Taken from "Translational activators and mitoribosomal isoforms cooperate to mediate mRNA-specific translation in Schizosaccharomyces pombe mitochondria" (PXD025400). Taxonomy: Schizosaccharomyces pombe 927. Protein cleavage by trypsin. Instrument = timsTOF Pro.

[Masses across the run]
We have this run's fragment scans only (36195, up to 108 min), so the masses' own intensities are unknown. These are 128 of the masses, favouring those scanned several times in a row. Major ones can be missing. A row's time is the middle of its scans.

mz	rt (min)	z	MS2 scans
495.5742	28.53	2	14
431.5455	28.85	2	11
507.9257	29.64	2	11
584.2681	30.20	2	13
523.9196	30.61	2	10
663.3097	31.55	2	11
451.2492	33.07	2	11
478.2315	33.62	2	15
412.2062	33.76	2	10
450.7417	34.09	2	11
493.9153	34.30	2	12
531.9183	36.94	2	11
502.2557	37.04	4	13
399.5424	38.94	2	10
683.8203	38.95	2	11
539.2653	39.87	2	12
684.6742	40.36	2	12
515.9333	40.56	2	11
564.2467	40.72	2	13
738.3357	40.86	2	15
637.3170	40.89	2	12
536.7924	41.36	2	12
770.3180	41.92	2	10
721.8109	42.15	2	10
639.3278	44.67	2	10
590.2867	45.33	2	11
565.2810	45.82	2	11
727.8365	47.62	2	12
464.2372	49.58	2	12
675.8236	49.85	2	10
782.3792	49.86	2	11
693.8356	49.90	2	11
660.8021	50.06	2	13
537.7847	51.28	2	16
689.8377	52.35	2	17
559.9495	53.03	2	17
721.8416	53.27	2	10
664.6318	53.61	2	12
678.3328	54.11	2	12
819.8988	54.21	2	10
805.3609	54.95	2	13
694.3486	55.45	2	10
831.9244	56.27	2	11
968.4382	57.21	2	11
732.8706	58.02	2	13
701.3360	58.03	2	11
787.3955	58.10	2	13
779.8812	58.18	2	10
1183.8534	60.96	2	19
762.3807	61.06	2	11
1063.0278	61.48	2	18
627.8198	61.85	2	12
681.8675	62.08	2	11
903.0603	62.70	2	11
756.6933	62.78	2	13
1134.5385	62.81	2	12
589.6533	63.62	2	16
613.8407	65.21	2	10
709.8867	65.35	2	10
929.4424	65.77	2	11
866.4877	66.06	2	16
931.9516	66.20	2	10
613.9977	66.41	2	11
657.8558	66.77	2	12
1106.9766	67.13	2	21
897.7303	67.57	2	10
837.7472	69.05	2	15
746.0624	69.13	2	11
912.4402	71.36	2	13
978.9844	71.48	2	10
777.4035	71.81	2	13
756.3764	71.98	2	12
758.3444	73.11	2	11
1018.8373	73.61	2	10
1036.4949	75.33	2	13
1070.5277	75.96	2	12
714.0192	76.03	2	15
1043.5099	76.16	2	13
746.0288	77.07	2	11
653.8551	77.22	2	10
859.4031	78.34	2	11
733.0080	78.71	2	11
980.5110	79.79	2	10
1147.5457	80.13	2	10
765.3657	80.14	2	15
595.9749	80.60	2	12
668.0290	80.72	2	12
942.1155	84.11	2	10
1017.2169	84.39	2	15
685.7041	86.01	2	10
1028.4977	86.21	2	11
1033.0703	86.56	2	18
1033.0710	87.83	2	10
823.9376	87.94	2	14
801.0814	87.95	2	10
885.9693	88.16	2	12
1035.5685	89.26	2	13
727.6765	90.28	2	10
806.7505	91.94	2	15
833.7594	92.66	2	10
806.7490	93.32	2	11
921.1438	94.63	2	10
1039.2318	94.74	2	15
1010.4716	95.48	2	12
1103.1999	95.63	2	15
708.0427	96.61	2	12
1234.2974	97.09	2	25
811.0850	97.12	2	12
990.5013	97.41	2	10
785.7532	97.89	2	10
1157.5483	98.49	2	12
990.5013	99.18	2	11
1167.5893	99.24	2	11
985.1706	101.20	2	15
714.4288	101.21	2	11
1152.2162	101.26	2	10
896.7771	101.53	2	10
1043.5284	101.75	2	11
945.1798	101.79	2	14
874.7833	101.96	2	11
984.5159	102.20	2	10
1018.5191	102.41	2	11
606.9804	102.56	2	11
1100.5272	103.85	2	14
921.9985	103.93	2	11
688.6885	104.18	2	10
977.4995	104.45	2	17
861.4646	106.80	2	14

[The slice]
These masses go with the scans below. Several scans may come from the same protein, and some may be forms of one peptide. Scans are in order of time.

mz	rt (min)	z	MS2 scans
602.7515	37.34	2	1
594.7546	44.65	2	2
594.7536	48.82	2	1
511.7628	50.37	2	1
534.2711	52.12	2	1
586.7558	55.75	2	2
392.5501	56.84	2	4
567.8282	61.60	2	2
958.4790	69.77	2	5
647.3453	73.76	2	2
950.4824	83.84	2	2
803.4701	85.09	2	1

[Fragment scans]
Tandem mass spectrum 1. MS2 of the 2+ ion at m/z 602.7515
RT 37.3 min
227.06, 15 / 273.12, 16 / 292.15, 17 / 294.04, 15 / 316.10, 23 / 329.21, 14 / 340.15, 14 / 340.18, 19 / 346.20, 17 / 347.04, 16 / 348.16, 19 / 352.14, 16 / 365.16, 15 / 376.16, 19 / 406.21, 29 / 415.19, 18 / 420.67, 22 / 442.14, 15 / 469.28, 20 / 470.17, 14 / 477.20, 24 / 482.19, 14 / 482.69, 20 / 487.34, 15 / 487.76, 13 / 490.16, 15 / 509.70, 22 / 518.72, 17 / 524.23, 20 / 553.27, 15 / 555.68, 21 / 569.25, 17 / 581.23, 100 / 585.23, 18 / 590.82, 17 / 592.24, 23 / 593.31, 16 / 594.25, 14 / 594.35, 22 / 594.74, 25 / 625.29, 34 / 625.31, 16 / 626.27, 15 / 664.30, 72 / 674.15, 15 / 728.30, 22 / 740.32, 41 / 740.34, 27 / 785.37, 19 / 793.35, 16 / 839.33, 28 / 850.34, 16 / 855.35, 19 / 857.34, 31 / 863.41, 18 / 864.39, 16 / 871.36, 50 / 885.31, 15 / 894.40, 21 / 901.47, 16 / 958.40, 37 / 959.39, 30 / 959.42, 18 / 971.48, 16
Matched peaks: 273.12 is y2-NH3, 348.16 is b3, 477.20 is b4, 581.23 is y5, 664.30 is y6-CH4SO, 728.30 is y6, 839.33 is y7-H2O, 857.34 is y7, 958.40 is y8
Best hit: M[+15.9949]VTEFGM[+15.9949]SDR
Confidence in the match: probable
Could also be: none found

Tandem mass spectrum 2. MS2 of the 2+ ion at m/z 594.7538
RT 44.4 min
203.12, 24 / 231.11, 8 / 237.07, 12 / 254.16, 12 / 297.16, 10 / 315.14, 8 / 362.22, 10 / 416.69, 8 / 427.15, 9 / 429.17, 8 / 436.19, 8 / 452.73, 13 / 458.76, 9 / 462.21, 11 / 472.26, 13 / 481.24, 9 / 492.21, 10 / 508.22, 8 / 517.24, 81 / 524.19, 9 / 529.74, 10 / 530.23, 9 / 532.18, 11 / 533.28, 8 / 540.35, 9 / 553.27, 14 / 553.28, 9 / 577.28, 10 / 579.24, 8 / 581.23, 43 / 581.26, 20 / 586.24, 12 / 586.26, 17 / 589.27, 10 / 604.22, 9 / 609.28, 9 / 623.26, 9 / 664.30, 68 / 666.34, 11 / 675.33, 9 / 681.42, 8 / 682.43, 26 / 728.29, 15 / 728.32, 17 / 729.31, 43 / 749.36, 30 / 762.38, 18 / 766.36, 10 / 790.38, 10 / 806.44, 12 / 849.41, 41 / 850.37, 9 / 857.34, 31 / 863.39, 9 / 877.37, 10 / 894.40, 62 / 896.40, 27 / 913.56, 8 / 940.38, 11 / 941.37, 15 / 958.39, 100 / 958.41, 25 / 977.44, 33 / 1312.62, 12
Relative to scan 1, the neutral mass is about 16.00 Da lighter. Shared peaks include that scan's y5, y6, y7 and y8.
Matched peaks: 203.12 is a2, 231.11 is b2, 429.17 is y7 2+, 517.24 is y5-CH4SO, 581.23 is y5, 586.24 is precursor-NH3 2+, 664.30 is y6-CH4SO, 728.29 is y6, 857.34 is y7, 940.38 is y8-H2O, 941.37 is y8-NH3, 958.39 is y8
Best hit: MVTEFGM[+15.9949]SDR
Confidence in the match: probable
Could also be: none found

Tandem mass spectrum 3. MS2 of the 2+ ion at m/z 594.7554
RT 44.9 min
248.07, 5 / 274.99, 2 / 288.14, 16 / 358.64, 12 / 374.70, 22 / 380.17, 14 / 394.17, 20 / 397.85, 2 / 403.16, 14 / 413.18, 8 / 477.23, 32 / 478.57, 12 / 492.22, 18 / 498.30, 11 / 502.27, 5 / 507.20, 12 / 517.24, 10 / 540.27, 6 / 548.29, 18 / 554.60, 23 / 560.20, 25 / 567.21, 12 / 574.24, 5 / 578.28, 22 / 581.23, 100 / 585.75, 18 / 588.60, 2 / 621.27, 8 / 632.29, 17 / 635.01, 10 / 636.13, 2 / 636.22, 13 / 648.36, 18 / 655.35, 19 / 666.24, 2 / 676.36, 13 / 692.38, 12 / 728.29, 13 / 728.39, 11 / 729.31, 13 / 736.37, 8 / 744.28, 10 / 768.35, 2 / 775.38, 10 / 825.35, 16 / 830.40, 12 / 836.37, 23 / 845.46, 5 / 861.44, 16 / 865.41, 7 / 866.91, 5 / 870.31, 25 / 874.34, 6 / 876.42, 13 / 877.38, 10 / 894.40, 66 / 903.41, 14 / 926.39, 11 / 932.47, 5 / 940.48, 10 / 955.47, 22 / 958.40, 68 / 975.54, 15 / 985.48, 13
The same precursor as scan 2 and at about the same time. The peaks in common include scan 2's y5, y6 and y8.
Matched peaks: 581.23 is y5, 585.75 is precursor-H2O 2+, 728.29 is y6, 894.40 is y8-CH4SO, 958.40 is y8
Best hit: MVTEFGM[+15.9949]SDR
Confidence in the match: probable
Could also be: none found

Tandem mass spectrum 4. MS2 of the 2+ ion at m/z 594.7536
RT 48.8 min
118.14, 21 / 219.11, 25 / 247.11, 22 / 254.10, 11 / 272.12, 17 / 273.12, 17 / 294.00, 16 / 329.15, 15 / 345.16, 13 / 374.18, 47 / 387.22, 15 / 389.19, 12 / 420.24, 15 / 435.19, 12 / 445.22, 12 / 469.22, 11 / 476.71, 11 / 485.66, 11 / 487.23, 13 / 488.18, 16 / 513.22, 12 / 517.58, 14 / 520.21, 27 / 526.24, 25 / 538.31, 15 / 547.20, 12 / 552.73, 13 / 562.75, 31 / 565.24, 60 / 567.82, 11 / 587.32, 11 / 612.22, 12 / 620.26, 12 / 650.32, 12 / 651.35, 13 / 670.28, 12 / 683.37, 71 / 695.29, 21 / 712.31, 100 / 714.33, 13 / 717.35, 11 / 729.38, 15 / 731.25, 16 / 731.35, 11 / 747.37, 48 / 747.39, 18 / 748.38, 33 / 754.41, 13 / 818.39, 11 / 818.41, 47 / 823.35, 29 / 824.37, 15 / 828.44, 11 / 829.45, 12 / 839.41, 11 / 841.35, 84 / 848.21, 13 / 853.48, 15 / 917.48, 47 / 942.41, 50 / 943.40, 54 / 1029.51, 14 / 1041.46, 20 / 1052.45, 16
Relative to scan 1, this peptide measures about 16.00 Da lighter. Moved by the same mass: that scan's y5 to 565.24, y6 to 712.31, y7 to 841.35, y8 to 942.41.
Matched peaks: 219.11 is a2, 247.11 is b2, 273.12 is y2-NH3, 435.19 is TEFG internal, 562.75 is precursor-CH4SO 2+, 565.24 is y5, 695.29 is y6-NH3, 712.31 is y6, 823.35 is y7-H2O, 841.35 is y7, 942.41 is y8, 943.40 is y8 13C, 1041.46 is y9
Best hit: M[+15.9949]VTEFGMSDR
Confidence in the match: secure
Could also be: none found
Probable second peptide in the scan: DGVVAPIQM[+15.9949]DK/2 at m/z 594.80, with 272.12 is b3, 747.37 is y6, 818.41 is y7, 917.48 is y8

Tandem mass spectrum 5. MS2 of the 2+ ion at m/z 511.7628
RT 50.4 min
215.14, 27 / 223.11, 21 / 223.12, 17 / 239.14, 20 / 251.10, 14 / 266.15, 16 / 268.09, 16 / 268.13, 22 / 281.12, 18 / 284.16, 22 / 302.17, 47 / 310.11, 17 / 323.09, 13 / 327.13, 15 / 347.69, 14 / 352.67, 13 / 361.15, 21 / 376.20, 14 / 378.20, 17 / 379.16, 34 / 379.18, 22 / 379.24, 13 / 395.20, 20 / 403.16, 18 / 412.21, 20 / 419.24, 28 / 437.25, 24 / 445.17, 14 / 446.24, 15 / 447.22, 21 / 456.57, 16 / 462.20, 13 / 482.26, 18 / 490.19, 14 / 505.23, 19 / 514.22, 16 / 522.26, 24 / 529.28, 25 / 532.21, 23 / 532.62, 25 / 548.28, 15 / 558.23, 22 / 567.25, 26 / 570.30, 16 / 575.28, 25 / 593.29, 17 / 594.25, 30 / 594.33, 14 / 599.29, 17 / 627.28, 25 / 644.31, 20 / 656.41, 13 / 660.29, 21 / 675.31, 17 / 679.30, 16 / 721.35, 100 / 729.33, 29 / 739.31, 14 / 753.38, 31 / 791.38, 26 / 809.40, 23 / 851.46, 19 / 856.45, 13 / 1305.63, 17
Matched peaks: 215.14 is b2, 284.16 is b3-H2O, 302.17 is b3, 361.15 is SYQ-H2O internal, 379.16 is SYQ internal, 412.21 is y4-H2O, 447.22 is b4-H2O, 575.28 is b5-H2O, 593.29 is b5, 721.35 is b6
Best hit: LTSYQQSPV
Confidence in the match: probable
Could also be: none found

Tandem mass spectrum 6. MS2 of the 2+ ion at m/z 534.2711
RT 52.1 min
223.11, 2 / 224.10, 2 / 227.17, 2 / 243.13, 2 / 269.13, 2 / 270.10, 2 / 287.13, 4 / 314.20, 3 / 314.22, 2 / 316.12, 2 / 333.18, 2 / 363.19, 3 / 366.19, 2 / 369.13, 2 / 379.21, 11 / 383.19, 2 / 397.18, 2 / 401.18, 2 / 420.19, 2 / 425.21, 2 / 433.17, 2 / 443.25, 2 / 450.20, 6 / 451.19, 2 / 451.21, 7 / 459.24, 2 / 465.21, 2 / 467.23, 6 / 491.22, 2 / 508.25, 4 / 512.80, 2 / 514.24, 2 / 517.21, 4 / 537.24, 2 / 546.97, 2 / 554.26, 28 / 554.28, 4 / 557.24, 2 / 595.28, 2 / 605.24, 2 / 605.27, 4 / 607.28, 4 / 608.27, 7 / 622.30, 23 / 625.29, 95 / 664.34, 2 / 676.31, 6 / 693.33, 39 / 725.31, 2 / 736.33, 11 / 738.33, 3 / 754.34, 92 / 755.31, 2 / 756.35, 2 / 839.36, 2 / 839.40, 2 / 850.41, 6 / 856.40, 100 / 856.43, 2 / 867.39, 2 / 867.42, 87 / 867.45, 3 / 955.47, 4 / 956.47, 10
Matched peaks: 287.13 is y2-NH3, 425.21 is y7-H2O 2+, 443.25 is b4, 450.20 is y3-NH3, 451.19 is EASY internal, 467.23 is y3, 554.26 is y4, 607.28 is y5-H2O, 608.27 is y5-NH3, 625.29 is y5, 736.33 is y6-H2O, 754.34 is y6, 867.42 is y7
Best hit: SLLEASYER
Confidence in the match: secure
Could also be: none found
Probable second peptide in the scan: LVYANEGFR/2 at m/z 534.78, with 379.21 is y3, 508.25 is y4, 622.30 is y5, 693.33 is y6, 856.40 is y7, 955.47 is y8

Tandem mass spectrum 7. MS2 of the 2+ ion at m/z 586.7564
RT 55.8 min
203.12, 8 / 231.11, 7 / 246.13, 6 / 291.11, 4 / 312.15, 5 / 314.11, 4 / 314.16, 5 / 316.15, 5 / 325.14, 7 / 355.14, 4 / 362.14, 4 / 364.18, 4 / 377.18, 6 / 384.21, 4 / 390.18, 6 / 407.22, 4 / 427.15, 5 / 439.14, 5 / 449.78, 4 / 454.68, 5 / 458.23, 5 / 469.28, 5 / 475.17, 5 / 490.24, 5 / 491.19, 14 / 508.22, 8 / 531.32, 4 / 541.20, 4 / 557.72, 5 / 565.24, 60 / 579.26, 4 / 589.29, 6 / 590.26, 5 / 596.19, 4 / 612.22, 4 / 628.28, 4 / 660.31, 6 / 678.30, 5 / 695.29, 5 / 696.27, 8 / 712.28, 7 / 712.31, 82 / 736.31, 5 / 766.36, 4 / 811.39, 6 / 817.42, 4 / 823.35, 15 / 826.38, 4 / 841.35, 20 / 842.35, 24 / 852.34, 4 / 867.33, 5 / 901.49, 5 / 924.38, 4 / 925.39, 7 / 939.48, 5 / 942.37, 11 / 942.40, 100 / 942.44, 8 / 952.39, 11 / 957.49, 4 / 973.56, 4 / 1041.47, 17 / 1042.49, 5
Against scan 4, this peptide measures about 15.99 Da lighter. Shared peaks include that scan's y5, y6, y7, y8 and y9. Moved by the same mass: scan 4's b2 to 231.11.
Matched peaks: 203.12 is a2, 231.11 is b2, 377.18 is y3, 491.19 is y4-NH3, 508.22 is y4, 565.24 is y5, 590.26 is b5-H2O, 695.29 is y6-NH3, 712.31 is y6, 823.35 is y7-H2O, 841.35 is y7, 924.38 is y8-H2O, 942.40 is y8, 1041.47 is y9
Best hit: MVTEFGMSDR
Confidence in the match: secure
Could also be: none found

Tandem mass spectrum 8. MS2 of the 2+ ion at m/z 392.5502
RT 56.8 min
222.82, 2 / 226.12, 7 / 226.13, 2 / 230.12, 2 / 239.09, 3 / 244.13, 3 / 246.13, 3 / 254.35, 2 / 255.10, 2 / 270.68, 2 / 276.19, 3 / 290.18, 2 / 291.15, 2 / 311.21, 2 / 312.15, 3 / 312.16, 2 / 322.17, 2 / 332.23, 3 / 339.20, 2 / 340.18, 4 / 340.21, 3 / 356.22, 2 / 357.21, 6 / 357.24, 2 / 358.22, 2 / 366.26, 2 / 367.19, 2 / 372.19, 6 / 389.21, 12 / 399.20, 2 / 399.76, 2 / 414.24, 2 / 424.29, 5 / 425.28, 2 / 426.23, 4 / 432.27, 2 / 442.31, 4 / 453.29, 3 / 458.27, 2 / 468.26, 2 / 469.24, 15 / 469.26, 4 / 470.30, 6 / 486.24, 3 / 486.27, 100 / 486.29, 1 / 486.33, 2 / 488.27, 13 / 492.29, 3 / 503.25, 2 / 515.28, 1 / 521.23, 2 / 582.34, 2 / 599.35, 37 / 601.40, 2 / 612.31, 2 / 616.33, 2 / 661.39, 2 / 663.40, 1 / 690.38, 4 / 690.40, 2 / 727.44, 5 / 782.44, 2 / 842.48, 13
Matched peaks: no ion series assigned
Best hit: unknown

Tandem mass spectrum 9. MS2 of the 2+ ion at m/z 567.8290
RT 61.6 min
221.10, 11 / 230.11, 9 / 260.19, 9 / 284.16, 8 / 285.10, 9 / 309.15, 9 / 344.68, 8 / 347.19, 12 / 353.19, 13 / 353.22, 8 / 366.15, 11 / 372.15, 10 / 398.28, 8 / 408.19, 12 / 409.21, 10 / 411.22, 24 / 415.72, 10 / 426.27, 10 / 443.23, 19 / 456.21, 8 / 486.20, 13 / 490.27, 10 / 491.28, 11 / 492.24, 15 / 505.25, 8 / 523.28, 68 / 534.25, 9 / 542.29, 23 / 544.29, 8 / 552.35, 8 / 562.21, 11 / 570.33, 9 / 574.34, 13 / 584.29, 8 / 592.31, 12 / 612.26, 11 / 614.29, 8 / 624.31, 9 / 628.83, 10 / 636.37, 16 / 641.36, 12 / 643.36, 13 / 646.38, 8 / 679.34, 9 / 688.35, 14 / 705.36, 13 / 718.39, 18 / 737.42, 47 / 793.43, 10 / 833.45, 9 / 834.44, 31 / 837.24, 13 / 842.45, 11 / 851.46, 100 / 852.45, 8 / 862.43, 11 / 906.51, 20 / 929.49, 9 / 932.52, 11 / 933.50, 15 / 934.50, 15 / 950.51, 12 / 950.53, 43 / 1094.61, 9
Matched peaks: 443.23 is NTLN internal, 523.28 is y4, 636.37 is y5, 737.42 is y6, 833.45 is y7-H2O, 834.44 is y7-NH3, 851.46 is y7, 932.52 is y8-H2O, 933.50 is y8-NH3, 934.50 is y8-NH3 13C, 950.53 is y8
Best hit: ALVNTLNVYK
Confidence in the match: secure
Could also be: none found

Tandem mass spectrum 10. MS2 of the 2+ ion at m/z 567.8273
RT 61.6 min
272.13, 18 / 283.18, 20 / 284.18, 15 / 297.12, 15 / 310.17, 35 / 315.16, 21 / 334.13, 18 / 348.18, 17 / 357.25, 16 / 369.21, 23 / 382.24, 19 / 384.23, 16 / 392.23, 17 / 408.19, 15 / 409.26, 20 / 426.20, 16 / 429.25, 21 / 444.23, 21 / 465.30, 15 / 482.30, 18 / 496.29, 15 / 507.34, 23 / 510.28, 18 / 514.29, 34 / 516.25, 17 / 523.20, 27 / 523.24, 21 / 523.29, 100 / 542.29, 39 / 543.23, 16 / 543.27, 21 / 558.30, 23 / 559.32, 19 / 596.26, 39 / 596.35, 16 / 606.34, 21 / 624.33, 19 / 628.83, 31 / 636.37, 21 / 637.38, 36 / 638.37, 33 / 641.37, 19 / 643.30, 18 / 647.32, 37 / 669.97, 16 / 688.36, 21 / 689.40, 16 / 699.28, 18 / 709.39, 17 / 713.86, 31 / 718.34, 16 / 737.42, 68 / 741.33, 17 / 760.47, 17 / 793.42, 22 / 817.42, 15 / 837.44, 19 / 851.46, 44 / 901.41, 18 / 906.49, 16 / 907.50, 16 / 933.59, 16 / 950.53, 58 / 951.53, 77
The same precursor as scan 9 and at about the same time. Recurring here: that scan's y4, y5, y6, y7 and y8.
Matched peaks: 310.17 is y2, 315.16 is VNT internal, 369.21 is y6 2+, 523.29 is y4, 559.32 is precursor-NH3 2+, 636.37 is y5, 709.39 is b7-NH3, 737.42 is y6, 851.46 is y7, 950.53 is y8
Best hit: ALVNTLNVYK
Confidence in the match: secure
Could also be: none found

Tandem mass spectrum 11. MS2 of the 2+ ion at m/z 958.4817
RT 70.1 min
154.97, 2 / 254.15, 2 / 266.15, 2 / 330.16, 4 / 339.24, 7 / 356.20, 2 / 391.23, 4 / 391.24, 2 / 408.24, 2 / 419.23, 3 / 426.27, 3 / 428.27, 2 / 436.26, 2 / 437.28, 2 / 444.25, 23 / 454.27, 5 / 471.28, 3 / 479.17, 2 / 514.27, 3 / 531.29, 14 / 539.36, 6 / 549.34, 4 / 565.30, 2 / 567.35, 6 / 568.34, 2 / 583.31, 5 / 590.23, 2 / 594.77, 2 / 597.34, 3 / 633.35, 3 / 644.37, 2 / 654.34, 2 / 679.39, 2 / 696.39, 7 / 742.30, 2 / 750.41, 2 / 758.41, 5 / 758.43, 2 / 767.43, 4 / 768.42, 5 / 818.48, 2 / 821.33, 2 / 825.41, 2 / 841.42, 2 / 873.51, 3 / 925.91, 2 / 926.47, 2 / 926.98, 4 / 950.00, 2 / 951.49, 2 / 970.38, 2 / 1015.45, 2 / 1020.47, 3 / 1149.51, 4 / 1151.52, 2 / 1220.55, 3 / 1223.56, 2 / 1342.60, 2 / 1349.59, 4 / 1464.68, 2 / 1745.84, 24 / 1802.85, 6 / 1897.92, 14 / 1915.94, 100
Matched peaks: 254.15 is GPV internal, 330.16 is SLE internal, 436.26 is b5-H2O, 444.25 is y4, 454.27 is b5, 514.27 is y5-NH3, 531.29 is y5, 539.36 is a6, 549.34 is b6-H2O, 567.35 is b6, 644.37 is y6, 696.39 is b7, 758.41 is y7, 767.43 is b8, 926.47 is precursor-CH4SO 2+, 1020.47 is y9, 1149.51 is y10, 1220.55 is y11, 1349.59 is y12, 1745.84 is y16, 1802.85 is y17, 1915.94 is precursor
Best hit: IGPVSLEAEM[+15.9949]DNLSPATR
Confidence in the match: secure
Could also be: none found

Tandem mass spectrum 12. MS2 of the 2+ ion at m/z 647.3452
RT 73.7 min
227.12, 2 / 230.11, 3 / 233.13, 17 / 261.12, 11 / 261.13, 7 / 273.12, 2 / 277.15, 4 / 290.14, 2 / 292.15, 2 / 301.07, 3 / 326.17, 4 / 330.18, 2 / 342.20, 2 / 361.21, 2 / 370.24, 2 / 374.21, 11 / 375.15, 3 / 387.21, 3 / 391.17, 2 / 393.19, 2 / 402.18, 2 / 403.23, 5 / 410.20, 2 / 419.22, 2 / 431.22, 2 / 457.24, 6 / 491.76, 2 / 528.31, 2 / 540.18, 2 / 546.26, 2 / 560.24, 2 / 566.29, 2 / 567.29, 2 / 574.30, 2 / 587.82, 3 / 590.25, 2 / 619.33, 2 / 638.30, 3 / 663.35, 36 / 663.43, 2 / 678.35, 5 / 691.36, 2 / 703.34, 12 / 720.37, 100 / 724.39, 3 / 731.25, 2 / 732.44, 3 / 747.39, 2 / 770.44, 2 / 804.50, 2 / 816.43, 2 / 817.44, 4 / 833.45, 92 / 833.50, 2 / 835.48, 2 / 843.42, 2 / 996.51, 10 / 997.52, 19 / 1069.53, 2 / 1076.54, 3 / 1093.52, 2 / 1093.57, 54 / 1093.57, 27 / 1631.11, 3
Matched peaks: 374.21 is PYI internal, 403.23 is y3, 566.29 is y4, 587.82 is y10-H2O 2+, 663.35 is y5, 703.34 is y6-NH3, 720.37 is y6, 816.43 is y7-NH3, 833.45 is y7, 996.51 is y8, 1076.54 is y9-NH3, 1093.57 is y9
Best hit: TVPYIGPYIDR
Confidence in the match: secure
Could also be: none found

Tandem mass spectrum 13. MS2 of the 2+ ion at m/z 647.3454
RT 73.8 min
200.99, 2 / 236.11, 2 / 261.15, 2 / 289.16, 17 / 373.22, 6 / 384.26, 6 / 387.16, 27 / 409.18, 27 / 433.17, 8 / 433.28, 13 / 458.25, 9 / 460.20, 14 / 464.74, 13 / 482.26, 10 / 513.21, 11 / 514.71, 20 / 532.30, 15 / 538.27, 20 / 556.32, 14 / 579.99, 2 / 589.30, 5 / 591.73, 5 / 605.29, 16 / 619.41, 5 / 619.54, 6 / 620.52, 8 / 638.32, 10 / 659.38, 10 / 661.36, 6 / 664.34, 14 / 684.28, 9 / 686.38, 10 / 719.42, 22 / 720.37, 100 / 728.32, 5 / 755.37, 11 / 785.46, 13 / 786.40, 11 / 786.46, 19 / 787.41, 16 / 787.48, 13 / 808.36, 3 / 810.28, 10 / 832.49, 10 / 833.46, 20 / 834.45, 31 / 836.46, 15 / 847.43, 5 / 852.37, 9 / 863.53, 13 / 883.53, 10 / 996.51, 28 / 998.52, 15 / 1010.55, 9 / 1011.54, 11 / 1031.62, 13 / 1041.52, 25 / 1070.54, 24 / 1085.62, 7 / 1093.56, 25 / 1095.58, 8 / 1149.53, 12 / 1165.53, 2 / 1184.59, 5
The same precursor as scan 12 and at about the same time. Recurring here: scan 12's y6, y7, y8 and y9.
Matched peaks: 538.27 is y9-H2O 2+, 556.32 is b5-H2O, 720.37 is y6, 833.46 is y7, 996.51 is y8, 1093.56 is y9
Best hit: TVPYIGPYIDR
Confidence in the match: probable
Could also be: none found

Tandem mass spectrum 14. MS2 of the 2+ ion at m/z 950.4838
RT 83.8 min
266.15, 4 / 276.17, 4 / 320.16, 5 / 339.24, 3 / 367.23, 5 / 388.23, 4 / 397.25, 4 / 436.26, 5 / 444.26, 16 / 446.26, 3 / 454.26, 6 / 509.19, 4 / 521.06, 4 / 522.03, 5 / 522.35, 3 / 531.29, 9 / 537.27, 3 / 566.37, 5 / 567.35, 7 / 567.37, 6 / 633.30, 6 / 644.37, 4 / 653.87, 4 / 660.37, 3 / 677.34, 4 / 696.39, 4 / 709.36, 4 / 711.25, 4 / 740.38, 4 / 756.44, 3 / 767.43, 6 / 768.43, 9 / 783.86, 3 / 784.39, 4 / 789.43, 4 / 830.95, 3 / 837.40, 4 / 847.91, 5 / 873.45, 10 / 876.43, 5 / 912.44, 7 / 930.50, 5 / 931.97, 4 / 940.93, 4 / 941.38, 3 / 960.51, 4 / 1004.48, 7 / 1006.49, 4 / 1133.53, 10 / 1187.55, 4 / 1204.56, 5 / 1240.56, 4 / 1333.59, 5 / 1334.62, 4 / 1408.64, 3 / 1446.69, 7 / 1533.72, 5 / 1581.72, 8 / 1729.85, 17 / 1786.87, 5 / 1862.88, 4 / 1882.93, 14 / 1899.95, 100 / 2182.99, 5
Compared with scan 11, the neutral mass is about 16.00 Da lighter. Recurring here: that scan's b5, b6, b7, b8, y4, y5 and y6. Shifted by that mass: that scan's y9 to 1004.48, y10 to 1133.53, y11 to 1204.56, y12 to 1333.59, y16 to 1729.85.
Matched peaks: 276.17 is y2, 339.24 is a4, 367.23 is b4, 397.25 is PVSL internal, 436.26 is b5-H2O, 444.26 is y4, 454.26 is b5, 531.29 is y5, 567.35 is b6, 644.37 is y6, 696.39 is b7, 767.43 is b8, 873.45 is y8, 1004.48 is y9, 1133.53 is y10, 1187.55 is y11-NH3, 1204.56 is y11, 1333.59 is y12, 1446.69 is y13, 1533.72 is y14, 1729.85 is y16, 1786.87 is y17, 1899.95 is precursor
Best hit: IGPVSLEAEMDNLSPATR
Confidence in the match: secure
Could also be: none found

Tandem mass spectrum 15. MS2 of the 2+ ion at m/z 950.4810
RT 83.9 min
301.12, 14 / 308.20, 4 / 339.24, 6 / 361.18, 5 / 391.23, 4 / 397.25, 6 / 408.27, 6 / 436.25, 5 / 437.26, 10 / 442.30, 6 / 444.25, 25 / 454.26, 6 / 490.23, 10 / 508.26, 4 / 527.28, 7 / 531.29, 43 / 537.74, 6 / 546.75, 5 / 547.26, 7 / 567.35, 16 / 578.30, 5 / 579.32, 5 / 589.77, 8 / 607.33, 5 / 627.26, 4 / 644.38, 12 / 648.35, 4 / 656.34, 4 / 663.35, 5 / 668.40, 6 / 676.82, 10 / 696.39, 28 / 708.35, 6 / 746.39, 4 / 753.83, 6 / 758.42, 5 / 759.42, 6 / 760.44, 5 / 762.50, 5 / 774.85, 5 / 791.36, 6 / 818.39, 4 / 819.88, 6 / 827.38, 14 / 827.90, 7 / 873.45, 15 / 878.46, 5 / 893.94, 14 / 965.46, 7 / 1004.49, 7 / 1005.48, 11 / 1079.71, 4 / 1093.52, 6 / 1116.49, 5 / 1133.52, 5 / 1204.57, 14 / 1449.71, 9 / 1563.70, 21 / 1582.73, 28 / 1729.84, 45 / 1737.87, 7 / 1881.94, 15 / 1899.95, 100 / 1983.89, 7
Same precursor as scan 14 and at about the same time. Recurring here: scan 14's y4, y5, y6, y8, y9, y10, y11 and y16.
Matched peaks: 397.25 is PVSL internal, 436.25 is b5-H2O, 444.25 is y4, 454.26 is b5, 531.29 is y5, 567.35 is b6, 644.38 is y6, 668.40 is a7, 696.39 is b7, 758.42 is y7, 873.45 is y8, 878.46 is b9-H2O, 893.94 is y17 2+, 1004.49 is y9, 1116.49 is y10-NH3, 1133.52 is y10, 1204.57 is y11, 1729.84 is y16, 1899.95 is precursor
Best hit: IGPVSLEAEMDNLSPATR
Confidence in the match: secure
Could also be: none found

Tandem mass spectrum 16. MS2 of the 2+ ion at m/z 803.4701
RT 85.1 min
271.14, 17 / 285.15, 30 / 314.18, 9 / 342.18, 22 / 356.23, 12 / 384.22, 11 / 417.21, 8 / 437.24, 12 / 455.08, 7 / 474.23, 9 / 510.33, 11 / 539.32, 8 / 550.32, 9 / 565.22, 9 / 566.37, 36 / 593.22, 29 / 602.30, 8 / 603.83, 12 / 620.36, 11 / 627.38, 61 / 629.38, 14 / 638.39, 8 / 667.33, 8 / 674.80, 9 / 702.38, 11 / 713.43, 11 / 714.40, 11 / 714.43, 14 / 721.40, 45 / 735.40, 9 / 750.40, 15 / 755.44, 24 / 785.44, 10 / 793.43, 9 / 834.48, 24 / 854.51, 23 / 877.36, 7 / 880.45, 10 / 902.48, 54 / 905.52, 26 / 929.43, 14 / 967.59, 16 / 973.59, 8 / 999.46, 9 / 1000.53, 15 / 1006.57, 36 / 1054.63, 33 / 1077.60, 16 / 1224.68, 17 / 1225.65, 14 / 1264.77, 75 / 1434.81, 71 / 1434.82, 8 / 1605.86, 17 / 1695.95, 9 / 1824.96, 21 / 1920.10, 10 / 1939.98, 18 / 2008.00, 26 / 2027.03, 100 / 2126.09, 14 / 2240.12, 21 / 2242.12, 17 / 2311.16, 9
Matched peaks: 271.14 is b3, 314.18 is a4, 342.18 is b4, 510.33 is PLSLV internal, 627.38 is y5, 638.39 is PLSLVQ internal, 735.40 is b8-NH3, 755.44 is y6, 834.48 is b9-NH3, 854.51 is y7, 967.59 is y8, 1054.63 is y9, 1264.77 is y11
Best hit: VNGAPLSLVQPEILR
Confidence in the match: secure
Could also be: none found

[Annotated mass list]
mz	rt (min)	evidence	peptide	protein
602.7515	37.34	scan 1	M[+15.9949]VTEFGM[+15.9949]SDR	SPCC965.04c
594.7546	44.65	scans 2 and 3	MVTEFGM[+15.9949]SDR	SPCC965.04c
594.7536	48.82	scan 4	M[+15.9949]VTEFGMSDR	SPCC965.04c
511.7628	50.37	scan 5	LTSYQQSPV	got1
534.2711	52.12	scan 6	SLLEASYER	SPCC965.04c
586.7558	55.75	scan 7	MVTEFGMSDR	SPCC965.04c
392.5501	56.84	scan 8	unknown	-
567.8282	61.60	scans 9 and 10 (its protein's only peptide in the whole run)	ALVNTLNVYK	omh2 (rests on one peptide)
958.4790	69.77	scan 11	IGPVSLEAEM[+15.9949]DNLSPATR	SPCC965.04c
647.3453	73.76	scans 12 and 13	TVPYIGPYIDR	got1
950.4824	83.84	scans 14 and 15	IGPVSLEAEMDNLSPATR	SPCC965.04c
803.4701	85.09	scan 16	VNGAPLSLVQPEILR	rps1601

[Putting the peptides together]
- Scans 1, 2, 3, 4, 6, 7, 11, 14 and 15: 3 peptides of ATP-dependent zinc metalloprotease YME1 homolog (SPCC965.04c, O59824). These scans cover residues 619-646 and 655-663 of its 709 residues.
- Scans 5, 12 and 13: 2 peptides of Protein transport protein got1 (got1, Q9USJ2). These scans cover residues 110-129 of its 129 residues.